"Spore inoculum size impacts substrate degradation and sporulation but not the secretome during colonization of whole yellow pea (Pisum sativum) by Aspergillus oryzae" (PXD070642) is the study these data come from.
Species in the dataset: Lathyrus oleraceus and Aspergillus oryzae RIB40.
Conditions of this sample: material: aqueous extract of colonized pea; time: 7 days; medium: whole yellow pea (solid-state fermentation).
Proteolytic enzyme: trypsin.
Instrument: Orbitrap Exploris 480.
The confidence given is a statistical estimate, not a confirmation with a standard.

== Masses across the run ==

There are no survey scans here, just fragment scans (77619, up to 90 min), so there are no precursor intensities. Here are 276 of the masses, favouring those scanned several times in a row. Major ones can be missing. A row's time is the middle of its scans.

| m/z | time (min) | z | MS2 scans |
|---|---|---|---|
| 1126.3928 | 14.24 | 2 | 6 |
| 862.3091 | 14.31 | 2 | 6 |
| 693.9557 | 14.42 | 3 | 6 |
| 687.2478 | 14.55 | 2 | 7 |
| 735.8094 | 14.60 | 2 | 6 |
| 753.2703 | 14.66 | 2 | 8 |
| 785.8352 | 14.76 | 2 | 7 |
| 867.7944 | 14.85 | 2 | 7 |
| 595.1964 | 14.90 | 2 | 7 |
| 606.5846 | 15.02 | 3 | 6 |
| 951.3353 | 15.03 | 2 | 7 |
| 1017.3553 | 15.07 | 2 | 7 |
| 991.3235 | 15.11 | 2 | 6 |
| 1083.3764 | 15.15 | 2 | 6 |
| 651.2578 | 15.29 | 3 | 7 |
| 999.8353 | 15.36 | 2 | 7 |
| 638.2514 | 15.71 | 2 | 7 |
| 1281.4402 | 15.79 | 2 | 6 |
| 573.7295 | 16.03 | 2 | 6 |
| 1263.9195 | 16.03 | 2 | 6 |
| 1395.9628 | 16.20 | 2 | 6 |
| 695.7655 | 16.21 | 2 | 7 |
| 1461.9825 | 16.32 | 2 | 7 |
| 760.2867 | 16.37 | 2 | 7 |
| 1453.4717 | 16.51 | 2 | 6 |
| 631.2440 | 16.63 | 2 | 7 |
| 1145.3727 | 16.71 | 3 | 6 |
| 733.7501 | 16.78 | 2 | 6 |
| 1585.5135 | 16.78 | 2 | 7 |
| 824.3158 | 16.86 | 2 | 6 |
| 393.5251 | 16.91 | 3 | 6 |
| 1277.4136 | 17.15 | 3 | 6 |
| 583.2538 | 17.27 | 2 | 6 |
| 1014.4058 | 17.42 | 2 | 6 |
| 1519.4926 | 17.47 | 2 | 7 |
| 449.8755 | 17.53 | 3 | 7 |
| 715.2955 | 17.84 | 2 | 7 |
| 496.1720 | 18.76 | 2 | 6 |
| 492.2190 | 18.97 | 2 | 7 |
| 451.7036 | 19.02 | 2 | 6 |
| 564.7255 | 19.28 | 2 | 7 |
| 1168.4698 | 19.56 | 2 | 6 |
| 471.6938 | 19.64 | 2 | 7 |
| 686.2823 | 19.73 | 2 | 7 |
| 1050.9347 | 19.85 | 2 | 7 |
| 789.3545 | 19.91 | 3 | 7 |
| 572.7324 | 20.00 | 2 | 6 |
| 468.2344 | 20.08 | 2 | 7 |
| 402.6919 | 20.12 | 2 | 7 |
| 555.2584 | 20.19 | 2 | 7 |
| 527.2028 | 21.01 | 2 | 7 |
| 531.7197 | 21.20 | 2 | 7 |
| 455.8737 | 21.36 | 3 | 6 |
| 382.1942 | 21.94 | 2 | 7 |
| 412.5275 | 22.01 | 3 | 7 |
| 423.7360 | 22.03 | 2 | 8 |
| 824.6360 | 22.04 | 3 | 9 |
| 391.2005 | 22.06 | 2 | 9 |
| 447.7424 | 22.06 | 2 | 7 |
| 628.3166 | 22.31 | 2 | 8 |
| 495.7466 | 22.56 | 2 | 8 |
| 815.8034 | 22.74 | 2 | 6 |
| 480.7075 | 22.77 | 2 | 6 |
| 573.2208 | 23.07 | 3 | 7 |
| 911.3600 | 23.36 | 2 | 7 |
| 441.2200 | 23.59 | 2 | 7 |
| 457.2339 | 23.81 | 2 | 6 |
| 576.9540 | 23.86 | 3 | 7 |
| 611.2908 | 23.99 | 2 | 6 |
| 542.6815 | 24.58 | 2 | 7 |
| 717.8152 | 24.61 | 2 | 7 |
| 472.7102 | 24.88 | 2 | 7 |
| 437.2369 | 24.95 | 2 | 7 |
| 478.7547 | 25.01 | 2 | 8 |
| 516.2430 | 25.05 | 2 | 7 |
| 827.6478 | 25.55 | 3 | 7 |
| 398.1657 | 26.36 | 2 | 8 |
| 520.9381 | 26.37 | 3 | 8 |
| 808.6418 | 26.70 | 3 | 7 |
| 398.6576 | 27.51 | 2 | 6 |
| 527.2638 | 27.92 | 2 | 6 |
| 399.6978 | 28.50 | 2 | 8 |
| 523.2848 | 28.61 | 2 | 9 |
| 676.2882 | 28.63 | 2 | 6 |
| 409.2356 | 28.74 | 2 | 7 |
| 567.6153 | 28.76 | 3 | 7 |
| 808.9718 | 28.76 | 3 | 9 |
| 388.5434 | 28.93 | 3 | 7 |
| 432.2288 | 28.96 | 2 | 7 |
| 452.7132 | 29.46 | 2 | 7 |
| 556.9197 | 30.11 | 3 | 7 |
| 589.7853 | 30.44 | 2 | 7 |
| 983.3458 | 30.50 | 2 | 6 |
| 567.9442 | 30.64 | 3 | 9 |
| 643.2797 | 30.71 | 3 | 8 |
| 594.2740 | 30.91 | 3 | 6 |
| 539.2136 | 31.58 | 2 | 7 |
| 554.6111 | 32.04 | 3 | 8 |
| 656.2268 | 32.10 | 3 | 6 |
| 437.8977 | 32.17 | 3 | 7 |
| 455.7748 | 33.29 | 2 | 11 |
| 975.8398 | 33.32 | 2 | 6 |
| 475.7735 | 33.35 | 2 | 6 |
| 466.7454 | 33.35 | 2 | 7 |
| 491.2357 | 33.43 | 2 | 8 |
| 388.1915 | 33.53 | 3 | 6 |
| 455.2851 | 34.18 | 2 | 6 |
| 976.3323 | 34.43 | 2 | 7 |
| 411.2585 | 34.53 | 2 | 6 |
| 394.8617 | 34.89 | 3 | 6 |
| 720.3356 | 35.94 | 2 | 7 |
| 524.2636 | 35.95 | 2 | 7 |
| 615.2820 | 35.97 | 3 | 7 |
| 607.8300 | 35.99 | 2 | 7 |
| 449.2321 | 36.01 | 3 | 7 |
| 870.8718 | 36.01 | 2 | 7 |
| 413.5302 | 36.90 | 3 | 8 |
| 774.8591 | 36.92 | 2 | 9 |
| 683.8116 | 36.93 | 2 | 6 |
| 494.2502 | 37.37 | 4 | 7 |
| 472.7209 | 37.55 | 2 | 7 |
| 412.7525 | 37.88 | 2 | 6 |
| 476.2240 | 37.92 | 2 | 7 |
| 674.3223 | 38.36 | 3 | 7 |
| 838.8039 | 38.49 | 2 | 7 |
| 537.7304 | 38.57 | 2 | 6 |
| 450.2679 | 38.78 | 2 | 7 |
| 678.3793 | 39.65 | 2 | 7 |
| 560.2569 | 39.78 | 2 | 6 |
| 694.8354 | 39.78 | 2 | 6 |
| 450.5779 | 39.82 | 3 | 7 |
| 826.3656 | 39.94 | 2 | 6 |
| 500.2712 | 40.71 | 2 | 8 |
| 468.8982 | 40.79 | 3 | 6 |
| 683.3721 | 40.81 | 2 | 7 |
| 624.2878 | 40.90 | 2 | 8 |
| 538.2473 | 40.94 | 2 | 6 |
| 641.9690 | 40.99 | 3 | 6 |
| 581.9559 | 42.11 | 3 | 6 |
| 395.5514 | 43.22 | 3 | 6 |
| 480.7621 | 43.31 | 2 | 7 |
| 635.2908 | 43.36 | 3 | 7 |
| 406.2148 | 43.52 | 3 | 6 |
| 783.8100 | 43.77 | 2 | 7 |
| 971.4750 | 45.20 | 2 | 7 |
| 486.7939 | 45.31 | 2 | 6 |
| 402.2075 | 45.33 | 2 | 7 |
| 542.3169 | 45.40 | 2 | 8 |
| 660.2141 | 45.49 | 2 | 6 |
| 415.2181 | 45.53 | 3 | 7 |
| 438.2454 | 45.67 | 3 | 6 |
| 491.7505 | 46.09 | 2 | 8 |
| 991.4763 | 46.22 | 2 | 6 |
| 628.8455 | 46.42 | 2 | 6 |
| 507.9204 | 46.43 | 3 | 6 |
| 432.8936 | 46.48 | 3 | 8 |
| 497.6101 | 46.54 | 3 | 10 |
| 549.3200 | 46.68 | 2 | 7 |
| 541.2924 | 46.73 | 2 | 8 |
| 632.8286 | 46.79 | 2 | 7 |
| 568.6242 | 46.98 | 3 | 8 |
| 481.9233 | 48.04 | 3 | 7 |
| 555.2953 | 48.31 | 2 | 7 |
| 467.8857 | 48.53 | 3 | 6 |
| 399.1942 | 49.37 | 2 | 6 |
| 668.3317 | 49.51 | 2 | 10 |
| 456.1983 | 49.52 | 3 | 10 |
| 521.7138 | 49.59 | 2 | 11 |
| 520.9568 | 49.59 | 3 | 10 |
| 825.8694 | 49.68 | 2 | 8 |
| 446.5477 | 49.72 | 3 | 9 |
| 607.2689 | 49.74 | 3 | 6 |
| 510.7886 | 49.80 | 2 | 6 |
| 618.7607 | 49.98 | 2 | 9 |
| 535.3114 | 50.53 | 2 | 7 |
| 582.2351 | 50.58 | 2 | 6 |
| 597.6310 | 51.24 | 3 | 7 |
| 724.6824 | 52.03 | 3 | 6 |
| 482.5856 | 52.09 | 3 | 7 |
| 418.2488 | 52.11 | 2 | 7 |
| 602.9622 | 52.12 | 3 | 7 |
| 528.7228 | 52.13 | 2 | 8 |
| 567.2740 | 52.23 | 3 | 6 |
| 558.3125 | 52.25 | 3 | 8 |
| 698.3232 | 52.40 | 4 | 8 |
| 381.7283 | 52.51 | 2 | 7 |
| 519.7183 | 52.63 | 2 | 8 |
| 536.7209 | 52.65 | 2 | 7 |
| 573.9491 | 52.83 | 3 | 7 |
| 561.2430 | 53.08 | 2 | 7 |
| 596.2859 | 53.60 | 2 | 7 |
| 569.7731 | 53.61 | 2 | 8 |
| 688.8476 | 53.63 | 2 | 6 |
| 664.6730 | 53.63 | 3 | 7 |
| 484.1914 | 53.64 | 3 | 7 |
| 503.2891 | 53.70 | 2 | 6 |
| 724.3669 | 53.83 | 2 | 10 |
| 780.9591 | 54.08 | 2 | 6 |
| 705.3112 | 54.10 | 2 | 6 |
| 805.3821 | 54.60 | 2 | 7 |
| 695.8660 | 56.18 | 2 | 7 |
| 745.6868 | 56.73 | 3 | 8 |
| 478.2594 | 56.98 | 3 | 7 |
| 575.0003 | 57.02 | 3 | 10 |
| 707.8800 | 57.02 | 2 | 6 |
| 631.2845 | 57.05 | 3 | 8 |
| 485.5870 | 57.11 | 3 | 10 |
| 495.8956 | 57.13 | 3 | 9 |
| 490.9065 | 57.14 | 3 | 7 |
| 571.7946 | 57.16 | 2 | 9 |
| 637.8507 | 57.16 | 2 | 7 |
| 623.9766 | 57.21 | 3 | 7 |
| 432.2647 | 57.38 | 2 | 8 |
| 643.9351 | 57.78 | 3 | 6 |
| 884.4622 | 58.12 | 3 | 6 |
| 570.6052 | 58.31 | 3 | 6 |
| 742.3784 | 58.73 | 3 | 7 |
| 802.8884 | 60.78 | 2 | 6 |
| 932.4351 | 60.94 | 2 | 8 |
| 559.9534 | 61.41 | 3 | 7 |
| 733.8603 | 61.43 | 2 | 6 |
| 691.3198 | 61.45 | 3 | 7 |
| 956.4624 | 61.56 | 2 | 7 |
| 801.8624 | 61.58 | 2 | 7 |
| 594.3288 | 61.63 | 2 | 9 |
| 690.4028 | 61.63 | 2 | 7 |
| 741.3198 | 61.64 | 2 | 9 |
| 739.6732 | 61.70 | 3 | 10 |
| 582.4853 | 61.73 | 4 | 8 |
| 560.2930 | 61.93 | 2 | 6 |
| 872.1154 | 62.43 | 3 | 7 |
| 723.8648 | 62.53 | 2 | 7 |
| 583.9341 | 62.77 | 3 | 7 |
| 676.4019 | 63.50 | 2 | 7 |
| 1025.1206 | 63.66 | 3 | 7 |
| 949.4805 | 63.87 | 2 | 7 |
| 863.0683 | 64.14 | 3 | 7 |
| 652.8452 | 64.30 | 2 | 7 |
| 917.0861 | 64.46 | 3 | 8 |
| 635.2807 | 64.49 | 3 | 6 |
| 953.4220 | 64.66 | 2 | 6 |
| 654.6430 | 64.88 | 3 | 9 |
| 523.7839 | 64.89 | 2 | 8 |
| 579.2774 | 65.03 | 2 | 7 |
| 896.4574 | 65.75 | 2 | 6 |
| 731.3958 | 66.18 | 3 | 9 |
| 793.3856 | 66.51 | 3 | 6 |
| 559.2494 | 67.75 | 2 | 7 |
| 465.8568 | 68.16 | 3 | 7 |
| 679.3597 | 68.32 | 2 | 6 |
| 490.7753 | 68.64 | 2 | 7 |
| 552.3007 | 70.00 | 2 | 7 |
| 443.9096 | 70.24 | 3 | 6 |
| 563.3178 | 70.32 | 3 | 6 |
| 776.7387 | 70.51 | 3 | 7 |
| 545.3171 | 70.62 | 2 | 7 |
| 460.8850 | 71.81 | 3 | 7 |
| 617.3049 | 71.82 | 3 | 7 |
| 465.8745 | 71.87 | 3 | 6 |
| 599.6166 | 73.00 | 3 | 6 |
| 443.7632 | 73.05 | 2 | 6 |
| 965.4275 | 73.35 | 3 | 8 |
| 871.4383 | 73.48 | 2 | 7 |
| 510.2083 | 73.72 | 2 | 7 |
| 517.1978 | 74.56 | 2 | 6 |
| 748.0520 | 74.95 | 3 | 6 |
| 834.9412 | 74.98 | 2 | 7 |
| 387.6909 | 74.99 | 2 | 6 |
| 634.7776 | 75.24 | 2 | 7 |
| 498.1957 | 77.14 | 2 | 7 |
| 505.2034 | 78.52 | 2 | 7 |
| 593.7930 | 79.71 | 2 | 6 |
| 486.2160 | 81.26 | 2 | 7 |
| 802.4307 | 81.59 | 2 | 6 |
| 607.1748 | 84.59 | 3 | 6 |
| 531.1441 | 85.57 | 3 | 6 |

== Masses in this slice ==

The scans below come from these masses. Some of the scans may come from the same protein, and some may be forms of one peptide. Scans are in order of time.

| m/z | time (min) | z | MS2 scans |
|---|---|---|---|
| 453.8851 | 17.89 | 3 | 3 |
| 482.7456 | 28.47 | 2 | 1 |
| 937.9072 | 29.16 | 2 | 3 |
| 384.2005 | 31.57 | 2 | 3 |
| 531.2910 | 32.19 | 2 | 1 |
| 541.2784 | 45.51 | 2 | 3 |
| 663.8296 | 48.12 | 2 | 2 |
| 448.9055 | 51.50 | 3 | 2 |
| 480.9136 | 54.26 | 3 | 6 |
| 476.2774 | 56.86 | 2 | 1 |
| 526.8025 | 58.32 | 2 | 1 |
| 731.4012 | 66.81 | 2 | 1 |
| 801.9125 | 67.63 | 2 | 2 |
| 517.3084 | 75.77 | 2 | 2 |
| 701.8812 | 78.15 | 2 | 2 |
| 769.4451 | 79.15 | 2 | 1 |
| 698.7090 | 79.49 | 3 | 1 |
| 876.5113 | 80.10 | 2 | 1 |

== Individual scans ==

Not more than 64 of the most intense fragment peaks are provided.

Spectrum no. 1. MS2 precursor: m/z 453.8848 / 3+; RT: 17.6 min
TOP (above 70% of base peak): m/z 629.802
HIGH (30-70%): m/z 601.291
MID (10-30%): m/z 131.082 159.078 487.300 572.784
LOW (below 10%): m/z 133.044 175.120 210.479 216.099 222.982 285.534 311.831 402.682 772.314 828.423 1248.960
Peptide candidates:
  TGGC(+57.02)RPEDAQIR	99%
Explained peaks: 131.082 a2, 133.044 imm. C(cam), 159.078 b2, 175.120 y1, 216.099 b3, 487.300 y4, 572.784 y9^2, 601.291 y10^2, 629.802 y11^2, 828.423 y7

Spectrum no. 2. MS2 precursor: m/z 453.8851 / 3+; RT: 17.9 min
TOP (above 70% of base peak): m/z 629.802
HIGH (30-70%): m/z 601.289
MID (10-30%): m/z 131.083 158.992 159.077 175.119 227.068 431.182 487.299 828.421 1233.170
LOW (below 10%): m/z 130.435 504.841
The same precursor as scan 1 and at about the same time. The peaks in common include scan 1's b2, y1, y4, y7, y10^2 and y11^2.
Peptide candidates:
  TGGC(+57.02)RPEDAQIR	90%
Explained peaks: 131.083 a2, 159.077 b2, 175.119 y1, 431.182 int GGC(+57.02)R, 487.299 y4, 601.289 y10^2, 629.802 y11^2, 828.421 y7

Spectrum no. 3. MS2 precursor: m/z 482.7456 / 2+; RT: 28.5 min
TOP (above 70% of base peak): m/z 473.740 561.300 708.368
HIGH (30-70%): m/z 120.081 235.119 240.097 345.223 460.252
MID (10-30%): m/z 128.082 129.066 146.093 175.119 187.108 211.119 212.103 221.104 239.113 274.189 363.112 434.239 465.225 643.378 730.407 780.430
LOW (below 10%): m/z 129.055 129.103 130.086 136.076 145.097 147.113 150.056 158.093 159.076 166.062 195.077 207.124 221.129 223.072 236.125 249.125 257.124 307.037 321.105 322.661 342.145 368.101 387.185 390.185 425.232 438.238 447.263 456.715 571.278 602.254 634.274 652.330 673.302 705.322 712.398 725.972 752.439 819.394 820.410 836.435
Peptide candidates:
  QQFTDAVR	99%
Explained peaks: 120.081 imm. F, 158.093 y1-NH3, 175.119 y1, 221.129 int FT-CO, 239.113 b2-H2O, 240.097 b2-NH3, 249.125 int FT, 257.124 b2, 274.189 y2, 345.223 y3, 387.185 int TDAV, 460.252 y4, 473.740 parent-H2O^2, 561.300 y5, 602.254 b5-H2O, 673.302 b6-H2O, 708.368 y6, 819.394 y7-NH3, 836.435 y7

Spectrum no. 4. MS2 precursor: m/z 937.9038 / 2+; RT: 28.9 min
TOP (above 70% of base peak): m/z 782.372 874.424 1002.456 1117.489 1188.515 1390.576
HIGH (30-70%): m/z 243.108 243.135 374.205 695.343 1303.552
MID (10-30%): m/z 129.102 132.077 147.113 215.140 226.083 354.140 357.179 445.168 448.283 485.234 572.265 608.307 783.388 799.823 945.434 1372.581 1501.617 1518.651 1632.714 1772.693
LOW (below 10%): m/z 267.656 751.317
Peptide candidates:
  IENQSDADGYSSC(+57.02)STLK	99%
Explained peaks: 129.102 y1-H2O, 147.113 y1, 215.140 a2, 243.108 int NQ, 243.135 b2, 357.179 b3, 445.168 int NQSD, 448.283 y4, 485.234 b4, 572.265 b5, 608.307 y5, 695.343 y6, 751.317 y14-NH3^2, 782.372 y7, 945.434 y8, 1002.456 y9, 1117.489 y10, 1188.515 y11, 1303.552 y12, 1372.581 y13-H2O, 1390.576 y13, 1501.617 y14-NH3, 1518.651 y14

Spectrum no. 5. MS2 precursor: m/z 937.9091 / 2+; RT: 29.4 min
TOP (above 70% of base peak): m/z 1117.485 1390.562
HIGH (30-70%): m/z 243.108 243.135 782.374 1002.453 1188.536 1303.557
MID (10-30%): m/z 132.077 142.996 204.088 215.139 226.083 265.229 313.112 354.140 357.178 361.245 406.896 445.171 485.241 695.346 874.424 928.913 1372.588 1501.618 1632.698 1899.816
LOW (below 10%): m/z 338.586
The same precursor as scan 4 and at about the same time. Recurring here: scan 4's b4, y6, y7, y9, y10, y11, y12 and y13.
Peptide candidates:
  IENQSDADGYSSC(+57.02)STLK	99%
Explained peaks: 215.139 a2, 243.108 int NQ, 243.135 b2, 357.178 b3, 361.245 y3, 445.171 int NQSD, 485.241 b4, 695.346 y6, 782.374 y7, 928.913 parent-H2O^2, 1002.453 y9, 1117.485 y10, 1188.536 y11, 1303.557 y12, 1372.588 y13-H2O, 1390.562 y13, 1501.618 y14-NH3, 1632.698 y15

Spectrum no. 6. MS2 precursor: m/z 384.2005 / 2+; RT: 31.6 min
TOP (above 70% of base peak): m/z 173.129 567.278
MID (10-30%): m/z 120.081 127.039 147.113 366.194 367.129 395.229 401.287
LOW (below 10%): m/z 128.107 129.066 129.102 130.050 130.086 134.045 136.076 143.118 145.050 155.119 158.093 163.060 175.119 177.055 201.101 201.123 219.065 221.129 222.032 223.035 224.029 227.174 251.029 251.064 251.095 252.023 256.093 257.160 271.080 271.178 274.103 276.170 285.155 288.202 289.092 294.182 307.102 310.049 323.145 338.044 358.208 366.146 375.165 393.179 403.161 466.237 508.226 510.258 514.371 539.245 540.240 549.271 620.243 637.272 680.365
Peptide candidates:
  SIGDTFK	99%
Explained peaks: 120.081 imm. F, 129.102 y1-H2O, 130.086 y1-NH3, 147.113 y1, 173.129 a2, 201.123 b2, 256.093 int GDT-H2O, 274.103 int GDT, 276.170 y2-H2O, 294.182 y2, 395.229 y3, 510.258 y4, 549.271 y5-H2O, 567.278 y5, 680.365 y6

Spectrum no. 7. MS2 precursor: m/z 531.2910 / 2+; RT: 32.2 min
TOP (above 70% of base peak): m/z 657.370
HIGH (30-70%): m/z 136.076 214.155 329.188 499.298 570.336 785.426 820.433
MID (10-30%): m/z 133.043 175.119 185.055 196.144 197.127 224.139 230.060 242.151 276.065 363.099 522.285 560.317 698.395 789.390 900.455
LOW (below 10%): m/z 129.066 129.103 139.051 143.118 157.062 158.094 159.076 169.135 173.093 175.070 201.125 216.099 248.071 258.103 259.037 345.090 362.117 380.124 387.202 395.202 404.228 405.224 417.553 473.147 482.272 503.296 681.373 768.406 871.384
Peptide candidates:
  QIYPGVQTR	99%
Explained peaks: 136.076 imm. Y, 158.094 y1-NH3, 175.119 y1, 214.155 a2, 224.139 b2-H2O, 242.151 b2, 329.188 y6^2, 387.202 b3-H2O, 404.228 y3, 503.296 y4, 522.285 parent-H2O^2, 560.317 y5, 657.370 y6, 768.406 b7-H2O, 820.433 y7

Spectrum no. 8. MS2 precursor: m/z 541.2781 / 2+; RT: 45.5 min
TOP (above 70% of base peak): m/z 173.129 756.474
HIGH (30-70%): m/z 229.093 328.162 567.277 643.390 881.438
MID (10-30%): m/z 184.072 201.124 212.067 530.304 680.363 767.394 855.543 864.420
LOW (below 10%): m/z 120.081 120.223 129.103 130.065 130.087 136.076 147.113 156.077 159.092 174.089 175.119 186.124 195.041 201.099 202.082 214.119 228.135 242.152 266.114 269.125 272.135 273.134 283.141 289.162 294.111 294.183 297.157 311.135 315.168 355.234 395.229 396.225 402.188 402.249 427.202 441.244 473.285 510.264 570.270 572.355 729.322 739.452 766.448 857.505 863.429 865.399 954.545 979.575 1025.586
Compared with scan 6, the neutral mass is about 314.16 Da heavier. Shared peaks include that scan's b2, y1, y2, y3, y5 and y6.
Peptide candidates:
  SLNSIGDTFK	99%
Explained peaks: 120.081 imm. F, 129.103 y1-H2O, 130.087 y1-NH3, 147.113 y1, 173.129 a2, 201.124 b2, 294.183 y2, 297.157 b3-H2O, 315.168 b3, 395.229 y3, 567.277 y5, 680.363 y6, 767.394 y7, 863.429 y8-H2O, 864.420 y8-NH3, 881.438 y8

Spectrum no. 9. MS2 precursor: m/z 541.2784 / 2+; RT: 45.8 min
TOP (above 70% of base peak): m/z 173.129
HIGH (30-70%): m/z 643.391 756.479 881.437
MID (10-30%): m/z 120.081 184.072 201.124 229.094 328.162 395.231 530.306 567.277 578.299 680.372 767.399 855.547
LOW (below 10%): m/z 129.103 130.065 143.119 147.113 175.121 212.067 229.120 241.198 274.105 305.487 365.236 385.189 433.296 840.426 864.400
The same precursor as scan 8 and at about the same time. The peaks in common include scan 8's b2, y1, y3, y5, y6, y7 and y8.
Peptide candidates:
  SLNSIGDTFK	99%
Explained peaks: 120.081 imm. F, 129.103 y1-H2O, 147.113 y1, 173.129 a2, 201.124 b2, 274.105 int GDT, 395.231 y3, 567.277 y5, 680.372 y6, 767.399 y7, 864.400 y8-NH3, 881.437 y8

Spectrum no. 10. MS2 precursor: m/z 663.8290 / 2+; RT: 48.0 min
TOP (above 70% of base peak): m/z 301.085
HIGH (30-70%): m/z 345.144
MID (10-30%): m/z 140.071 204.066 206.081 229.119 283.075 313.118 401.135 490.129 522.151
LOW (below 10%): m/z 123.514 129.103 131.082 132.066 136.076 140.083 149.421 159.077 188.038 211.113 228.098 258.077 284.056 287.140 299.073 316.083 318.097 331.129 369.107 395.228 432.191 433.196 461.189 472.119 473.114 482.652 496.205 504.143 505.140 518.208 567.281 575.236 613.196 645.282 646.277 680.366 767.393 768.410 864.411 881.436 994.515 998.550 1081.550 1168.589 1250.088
Against scan 9, this peptide measures about 245.10 Da heavier. The peaks in common include that scan's y3, y5, y6, y7 and y8.
Peptide candidates:
  SASSLNSIGDTFK	90%
Explained peaks: 129.103 y1-H2O, 131.082 a2, 159.077 b2, 228.098 b3-H2O, 395.228 y3, 567.281 y5, 680.366 y6, 767.393 y7, 864.411 y8-NH3, 881.436 y8, 994.515 y9, 1081.550 y10, 1168.589 y11

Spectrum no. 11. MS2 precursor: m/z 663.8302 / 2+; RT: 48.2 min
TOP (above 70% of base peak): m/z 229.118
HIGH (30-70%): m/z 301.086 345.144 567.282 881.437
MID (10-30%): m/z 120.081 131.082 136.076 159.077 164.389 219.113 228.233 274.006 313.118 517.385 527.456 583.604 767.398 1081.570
Same precursor as scan 10 and at about the same time. Shared peaks include scan 10's b2, y5, y7, y8 and y10.
Peptide candidates:
  SASSLNSIGDTFK	90%
Explained peaks: 120.081 imm. F, 131.082 a2, 159.077 b2, 567.282 y5, 767.398 y7, 881.437 y8, 1081.570 y10

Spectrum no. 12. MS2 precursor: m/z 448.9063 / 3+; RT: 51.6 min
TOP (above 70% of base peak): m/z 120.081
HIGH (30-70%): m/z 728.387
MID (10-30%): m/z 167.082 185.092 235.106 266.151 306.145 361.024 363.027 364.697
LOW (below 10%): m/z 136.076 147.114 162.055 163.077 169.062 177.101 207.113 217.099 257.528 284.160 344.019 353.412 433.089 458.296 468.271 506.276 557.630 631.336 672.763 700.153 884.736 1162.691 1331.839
Peptide candidates:
  FSVPSVPYGVHR	90%
Explained peaks: 120.081 imm. F, 136.076 imm. Y, 167.082 int PS-H2O, 185.092 int PS, 207.113 a2, 217.099 b2-H2O, 235.106 b2, 266.151 int SVP-H2O, 284.160 int SVP, 364.697 y6^2, 468.271 y4, 506.276 y9^2, 631.336 y5, 728.387 y6

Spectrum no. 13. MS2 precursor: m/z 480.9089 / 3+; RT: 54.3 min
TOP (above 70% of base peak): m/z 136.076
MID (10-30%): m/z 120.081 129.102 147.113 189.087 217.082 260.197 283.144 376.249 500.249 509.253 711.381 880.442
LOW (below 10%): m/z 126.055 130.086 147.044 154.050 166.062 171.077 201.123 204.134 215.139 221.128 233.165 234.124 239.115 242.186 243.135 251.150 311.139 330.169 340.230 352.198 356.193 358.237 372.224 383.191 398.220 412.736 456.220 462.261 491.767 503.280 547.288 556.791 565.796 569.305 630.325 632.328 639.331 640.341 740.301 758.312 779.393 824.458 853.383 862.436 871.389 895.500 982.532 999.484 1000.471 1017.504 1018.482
Peptide candidates:
  YFIHTFEQDLK	99%
Explained peaks: 120.081 imm. F, 129.102 y1-H2O, 130.086 y1-NH3, 136.076 imm. Y, 147.113 y1, 239.115 int HT, 242.186 y2-H2O, 251.150 int IH, 260.197 y2, 283.144 a2, 311.139 b2, 352.198 int IHT, 398.220 int FIH, 500.249 y8-H2O^2, 503.280 y4, 509.253 y8^2, 556.791 y9-H2O^2, 565.796 y9^2, 630.325 y10-H2O^2, 632.328 y5, 639.331 y10^2, 779.393 y6, 862.436 y7-H2O, 880.442 y7, 999.484 y8-H2O, 1000.471 y8-NH3, 1017.504 y8
Probable co-eluting peptide: SEIESALAAIHDGK, 3+, precursor 480.91. Ions: 204.134 y2, 217.082 b2, 330.169 b3, 456.220 y4, 569.305 y5, 640.341 y6, 711.381 y7, 824.458 y8, 895.500 y9, 982.532 y10

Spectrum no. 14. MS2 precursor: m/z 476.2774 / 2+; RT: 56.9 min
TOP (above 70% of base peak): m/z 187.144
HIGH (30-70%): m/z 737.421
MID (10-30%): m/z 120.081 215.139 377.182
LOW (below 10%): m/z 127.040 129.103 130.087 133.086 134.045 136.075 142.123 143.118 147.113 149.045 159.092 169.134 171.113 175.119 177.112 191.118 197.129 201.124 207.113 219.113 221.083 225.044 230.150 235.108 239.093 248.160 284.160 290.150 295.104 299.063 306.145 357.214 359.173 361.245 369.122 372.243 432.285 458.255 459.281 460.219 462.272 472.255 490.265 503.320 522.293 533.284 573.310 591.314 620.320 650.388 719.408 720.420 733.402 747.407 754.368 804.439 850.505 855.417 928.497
Peptide candidates:
  TLSFAALTK	99%
Explained peaks: 120.081 imm. F, 129.103 y1-H2O, 130.087 y1-NH3, 147.113 y1, 187.144 a2, 191.118 int FA-CO, 197.129 b2-H2O, 201.124 int LS, 207.113 int SF-CO, 215.139 b2, 219.113 int FA, 230.150 y2-H2O, 235.108 int SF, 248.160 y2, 284.160 b3-H2O, 290.150 int FAA, 306.145 int SFA, 357.214 int AALT, 361.245 y3, 377.182 int SFAA, 432.285 y4, 503.320 y5, 573.310 b6-H2O, 591.314 b6, 650.388 y6, 719.408 y7-H2O, 737.421 y7, 850.505 y8

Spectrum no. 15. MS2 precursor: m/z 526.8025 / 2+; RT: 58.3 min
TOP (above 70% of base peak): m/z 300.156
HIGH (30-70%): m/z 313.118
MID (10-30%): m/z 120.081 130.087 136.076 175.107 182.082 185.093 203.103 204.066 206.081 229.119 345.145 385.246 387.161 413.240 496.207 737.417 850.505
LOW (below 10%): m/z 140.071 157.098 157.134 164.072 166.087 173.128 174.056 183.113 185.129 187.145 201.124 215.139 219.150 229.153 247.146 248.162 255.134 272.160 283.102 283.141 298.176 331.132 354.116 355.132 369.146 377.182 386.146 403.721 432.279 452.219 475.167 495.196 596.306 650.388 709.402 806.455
Relative to scan 14, the neutral mass is about 101.05 Da heavier. Recurring here: scan 14's y2, y4, y6, y7 and y8.
Peptide candidates:
  TTLSFAALTK	99%
Explained peaks: 120.081 imm. F, 130.087 y1-NH3, 175.107 a2, 185.093 b2-H2O, 203.103 b2, 248.162 y2, 298.176 b3-H2O, 432.279 y4, 650.388 y6, 737.417 y7, 850.505 y8

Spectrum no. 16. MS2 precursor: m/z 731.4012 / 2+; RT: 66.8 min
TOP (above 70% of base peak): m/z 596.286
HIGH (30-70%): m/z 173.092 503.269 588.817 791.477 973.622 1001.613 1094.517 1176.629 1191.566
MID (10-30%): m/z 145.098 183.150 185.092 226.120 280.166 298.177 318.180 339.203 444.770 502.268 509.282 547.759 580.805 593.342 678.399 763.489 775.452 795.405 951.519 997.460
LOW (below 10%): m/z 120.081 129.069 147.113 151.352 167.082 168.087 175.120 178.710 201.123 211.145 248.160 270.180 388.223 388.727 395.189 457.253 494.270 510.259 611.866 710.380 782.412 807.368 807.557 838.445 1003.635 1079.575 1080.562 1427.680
Peptide candidates:
  TALPQLQSLDFTK	99%
Explained peaks: 120.081 imm. F, 145.098 a2, 147.113 y1, 173.092 b2, 248.160 y2, 339.203 int LPQ, 494.270 b5-NH3, 510.259 y4, 588.817 y10^2, 710.380 y6, 838.445 y7, 951.519 y8, 1079.575 y9, 1176.629 y10

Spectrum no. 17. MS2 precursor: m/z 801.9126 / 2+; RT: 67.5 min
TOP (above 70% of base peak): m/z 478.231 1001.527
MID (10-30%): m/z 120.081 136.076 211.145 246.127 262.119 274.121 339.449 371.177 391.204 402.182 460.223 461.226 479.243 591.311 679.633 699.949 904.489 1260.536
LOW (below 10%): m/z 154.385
Peptide candidates:
  C(+57.02)LQSIPTTLADDLR	90%
Explained peaks: 246.127 a2, 274.121 b2, 402.182 b3, 904.489 y8, 1001.527 y9

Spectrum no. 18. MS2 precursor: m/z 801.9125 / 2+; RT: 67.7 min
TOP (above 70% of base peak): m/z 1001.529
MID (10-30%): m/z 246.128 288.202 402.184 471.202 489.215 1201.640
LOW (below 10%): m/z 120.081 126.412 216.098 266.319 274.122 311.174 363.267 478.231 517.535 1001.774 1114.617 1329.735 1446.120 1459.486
Same precursor as scan 17 and at about the same time. Recurring here: scan 17's b2, b3 and y9.
Peptide candidates:
  C(+57.02)LQSIPTTLADDLR	90%
Explained peaks: 216.098 int QS, 246.128 a2, 274.122 b2, 288.202 y2, 402.184 b3, 471.202 b4-H2O, 489.215 b4, 1001.529 y9, 1114.617 y10, 1201.640 y11

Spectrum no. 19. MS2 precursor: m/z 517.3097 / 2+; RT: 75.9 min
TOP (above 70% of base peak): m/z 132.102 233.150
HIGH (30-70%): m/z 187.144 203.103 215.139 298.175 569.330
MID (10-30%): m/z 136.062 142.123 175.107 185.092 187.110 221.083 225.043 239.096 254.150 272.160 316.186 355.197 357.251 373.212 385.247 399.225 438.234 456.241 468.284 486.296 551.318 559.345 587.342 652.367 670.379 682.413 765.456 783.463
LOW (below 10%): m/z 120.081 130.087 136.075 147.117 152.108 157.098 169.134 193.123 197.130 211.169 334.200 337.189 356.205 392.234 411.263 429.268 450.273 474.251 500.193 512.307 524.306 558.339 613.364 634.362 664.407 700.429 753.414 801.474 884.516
Peptide candidates:
  LTGLTTLTTL	99%
Explained peaks: 132.102 y1, 175.107 int TT-CO, 185.092 int TT-H2O, 187.144 a2, 197.130 b2-H2O, 203.103 int TT, 215.139 b2, 233.150 y2, 254.150 b3-H2O, 272.160 b3, 316.186 y3-H2O, 334.200 y3, 357.251 a4, 373.212 int TGLT, 385.247 b4, 429.268 y4-H2O, 468.284 b5-H2O, 486.296 b5, 559.345 a6, 569.330 b6-H2O, 587.342 b6, 682.413 b7-H2O, 700.429 b7, 783.463 b8-H2O, 801.474 b8, 884.516 b9-H2O

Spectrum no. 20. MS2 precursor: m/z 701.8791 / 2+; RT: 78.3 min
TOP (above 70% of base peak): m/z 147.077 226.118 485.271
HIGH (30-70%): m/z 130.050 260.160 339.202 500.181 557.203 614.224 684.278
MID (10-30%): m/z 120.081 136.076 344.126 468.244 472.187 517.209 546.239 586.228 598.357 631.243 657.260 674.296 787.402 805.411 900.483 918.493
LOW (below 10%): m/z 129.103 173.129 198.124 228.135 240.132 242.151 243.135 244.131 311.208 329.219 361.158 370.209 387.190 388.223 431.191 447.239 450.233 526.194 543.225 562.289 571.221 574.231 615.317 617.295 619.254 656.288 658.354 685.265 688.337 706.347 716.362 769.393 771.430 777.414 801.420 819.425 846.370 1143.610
Peptide candidates:
  VGSIEFTALPQLQ	99%
Explained peaks: 120.081 imm. F, 129.103 a2, 130.050 y1-NH3, 147.077 y1, 226.118 b3-H2O, 242.151 y2-H2O, 243.135 y2-NH3, 244.131 b3, 260.160 y2, 339.202 b4-H2O, 370.209 y3-H2O, 387.190 int GSIE, 388.223 y3, 468.244 b5-H2O, 485.271 y4, 598.357 y5, 615.317 b6-H2O, 716.362 b7-H2O, 777.414 a8, 787.402 b8-H2O, 805.411 b8, 900.483 b9-H2O, 918.493 b9, 1143.610 b11

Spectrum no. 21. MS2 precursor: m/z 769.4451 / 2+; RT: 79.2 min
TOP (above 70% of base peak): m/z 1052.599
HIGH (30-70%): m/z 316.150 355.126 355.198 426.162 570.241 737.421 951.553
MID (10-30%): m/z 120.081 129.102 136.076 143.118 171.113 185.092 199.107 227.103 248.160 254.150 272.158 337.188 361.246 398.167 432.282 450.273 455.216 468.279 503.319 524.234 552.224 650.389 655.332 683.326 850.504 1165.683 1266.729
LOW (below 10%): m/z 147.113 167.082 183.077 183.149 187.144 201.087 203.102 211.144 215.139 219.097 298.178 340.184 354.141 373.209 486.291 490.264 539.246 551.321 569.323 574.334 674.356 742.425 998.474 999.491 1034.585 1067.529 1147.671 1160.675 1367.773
Relative to scan 15, this peptide measures about 485.29 Da heavier. Recurring here: scan 15's y2, y4, y6, y7 and y8.
Peptide candidates:
  GLTTLTTLSFAALTK	99%
Explained peaks: 120.081 imm. F, 129.102 y1-H2O, 143.118 a2, 147.113 y1, 171.113 b2, 185.092 int TT-H2O, 187.144 int LT-CO, 203.102 int TT, 215.139 int LT, 248.160 y2, 254.150 b3-H2O, 272.158 b3, 355.198 b4-H2O, 361.246 y3, 373.209 b4, 432.282 y4, 468.279 b5-H2O, 486.291 b5, 503.319 y5, 569.323 b6-H2O, 574.334 y11-H2O^2, 650.389 y6, 737.421 y7, 850.504 y8, 951.553 y9, 1034.585 y10-H2O, 1052.599 y10, 1147.671 y11-H2O, 1165.683 y11, 1266.729 y12, 1367.773 y13

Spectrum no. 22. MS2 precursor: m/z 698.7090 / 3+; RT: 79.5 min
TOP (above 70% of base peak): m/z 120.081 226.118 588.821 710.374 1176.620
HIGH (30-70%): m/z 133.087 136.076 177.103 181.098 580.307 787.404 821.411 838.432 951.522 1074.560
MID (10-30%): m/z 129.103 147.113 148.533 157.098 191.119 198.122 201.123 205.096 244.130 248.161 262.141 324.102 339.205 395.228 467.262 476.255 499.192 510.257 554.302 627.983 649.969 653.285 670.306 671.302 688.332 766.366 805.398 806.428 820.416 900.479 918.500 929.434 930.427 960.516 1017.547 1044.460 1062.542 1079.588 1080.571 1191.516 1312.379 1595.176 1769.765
Compared with scan 16, this peptide measures about 632.32 Da heavier. The peaks in common include that scan's y2, y4, y6, y7, y8, y9, y10 and y10^2. Moved by the same mass: that scan's b2 to 805.398 (b8 here).
Peptide candidates:
  VGSIEFTALPQLQSLDFTK	99%
Explained peaks: 120.081 imm. F, 129.103 a2, 147.113 y1, 157.098 b2, 198.122 y3^2, 201.123 int SI, 226.118 b3-H2O, 244.130 b3, 248.161 y2, 339.205 b4-H2O, 395.228 y3, 467.262 y8-H2O^2, 476.255 y8^2, 510.257 y4, 580.307 y10-NH3^2, 588.821 y10^2, 710.374 y6, 787.404 b8-H2O, 805.398 b8, 820.416 y7-H2O, 821.411 y7-NH3, 838.432 y7, 900.479 b9-H2O, 918.500 b9, 951.522 y8, 960.516 y17-H2O^2, 1062.542 y9-NH3, 1079.588 y9, 1176.620 y10
Probable co-eluting peptide: GFFDYFEEVDK, 2+, precursor 698.31. Ions: 205.096 b2, 262.141 y2, 766.366 y6, 929.434 y7, 1044.460 y8, 1191.516 y9

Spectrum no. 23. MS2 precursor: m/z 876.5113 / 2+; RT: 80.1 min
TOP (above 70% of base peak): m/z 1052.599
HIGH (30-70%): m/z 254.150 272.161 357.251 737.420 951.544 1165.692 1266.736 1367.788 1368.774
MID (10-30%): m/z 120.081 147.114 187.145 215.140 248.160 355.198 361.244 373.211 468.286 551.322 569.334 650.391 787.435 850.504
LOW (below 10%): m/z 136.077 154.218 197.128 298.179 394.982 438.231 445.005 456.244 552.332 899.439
Against scan 21, this peptide measures about 214.13 Da heavier. The peaks in common include scan 21's y6, y7, y8, y9, y10, y11, y12 and y13.
Peptide candidates:
  LTGLTTLTTLSFAALTK	99%
Explained peaks: 120.081 imm. F, 147.114 y1, 187.145 a2, 197.128 b2-H2O, 215.140 b2, 248.160 y2, 254.150 b3-H2O, 272.161 b3, 361.244 y3, 373.211 int TGLT, 468.286 b5-H2O, 569.334 b6-H2O, 650.391 y6, 737.420 y7, 850.504 y8, 951.544 y9, 1052.599 y10, 1165.692 y11, 1266.736 y12, 1367.788 y13

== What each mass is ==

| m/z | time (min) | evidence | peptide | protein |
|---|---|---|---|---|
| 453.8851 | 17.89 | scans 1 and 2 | TGGC(+57.02)RPEDAQIR | DNA, SC111 (Q2U7F6) |
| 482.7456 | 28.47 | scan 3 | QQFTDAVR | DNA, SC111 (Q2U7F6) |
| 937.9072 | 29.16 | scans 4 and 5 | IENQSDADGYSSC(+57.02)STLK | DNA, SC023 (Q2UGB5) |
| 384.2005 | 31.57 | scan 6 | SIGDTFK | DNA, SC023 (Q2UGB5) |
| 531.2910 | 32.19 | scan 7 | QIYPGVQTR | DNA, SC111 (Q2U7F6) |
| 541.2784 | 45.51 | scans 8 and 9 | SLNSIGDTFK | DNA, SC023 (Q2UGB5) |
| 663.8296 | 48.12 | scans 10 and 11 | SASSLNSIGDTFK | DNA, SC023 (Q2UGB5) |
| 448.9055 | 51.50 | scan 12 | FSVPSVPYGVHR | DNA, SC111 (Q2U7F6) |
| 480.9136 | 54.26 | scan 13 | YFIHTFEQDLK | DNA, SC111 (Q2U7F6) |
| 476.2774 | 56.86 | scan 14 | TLSFAALTK | DNA, SC023 (Q2UGB5) |
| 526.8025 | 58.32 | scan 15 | TTLSFAALTK | DNA, SC023 (Q2UGB5) |
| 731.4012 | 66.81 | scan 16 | TALPQLQSLDFTK | DNA, SC023 (Q2UGB5) |
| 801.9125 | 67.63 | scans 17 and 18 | C(+57.02)LQSIPTTLADDLR | DNA, SC111 (Q2U7F6) |
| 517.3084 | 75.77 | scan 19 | LTGLTTLTTL | DNA, SC023 (Q2UGB5) |
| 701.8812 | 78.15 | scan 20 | VGSIEFTALPQLQ | DNA, SC023 (Q2UGB5) |
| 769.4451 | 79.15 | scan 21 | GLTTLTTLSFAALTK | DNA, SC023 (Q2UGB5) |
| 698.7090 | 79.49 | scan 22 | VGSIEFTALPQLQSLDFTK | DNA, SC023 (Q2UGB5) |
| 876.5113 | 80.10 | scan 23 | LTGLTTLTTLSFAALTK | DNA, SC023 (Q2UGB5) |

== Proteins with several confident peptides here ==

- Scans 1, 2, 3, 7, 12, 13, 17 and 18: 6 peptides of DNA, SC111 (AO090701000859, Q2U7F6). These scans cover residues 27-38, 50-80, 107-117 and 257-268 of its 364 residues.
- Scans 4, 5, 6, 8, 9, 10, 11, 14, 15, 16, 19, 20, 21, 22 and 23: 12 peptides of DNA, SC023 (AO090023000905, Q2UGB5). These scans cover residues 33-49 and 86-134 of its 400 residues.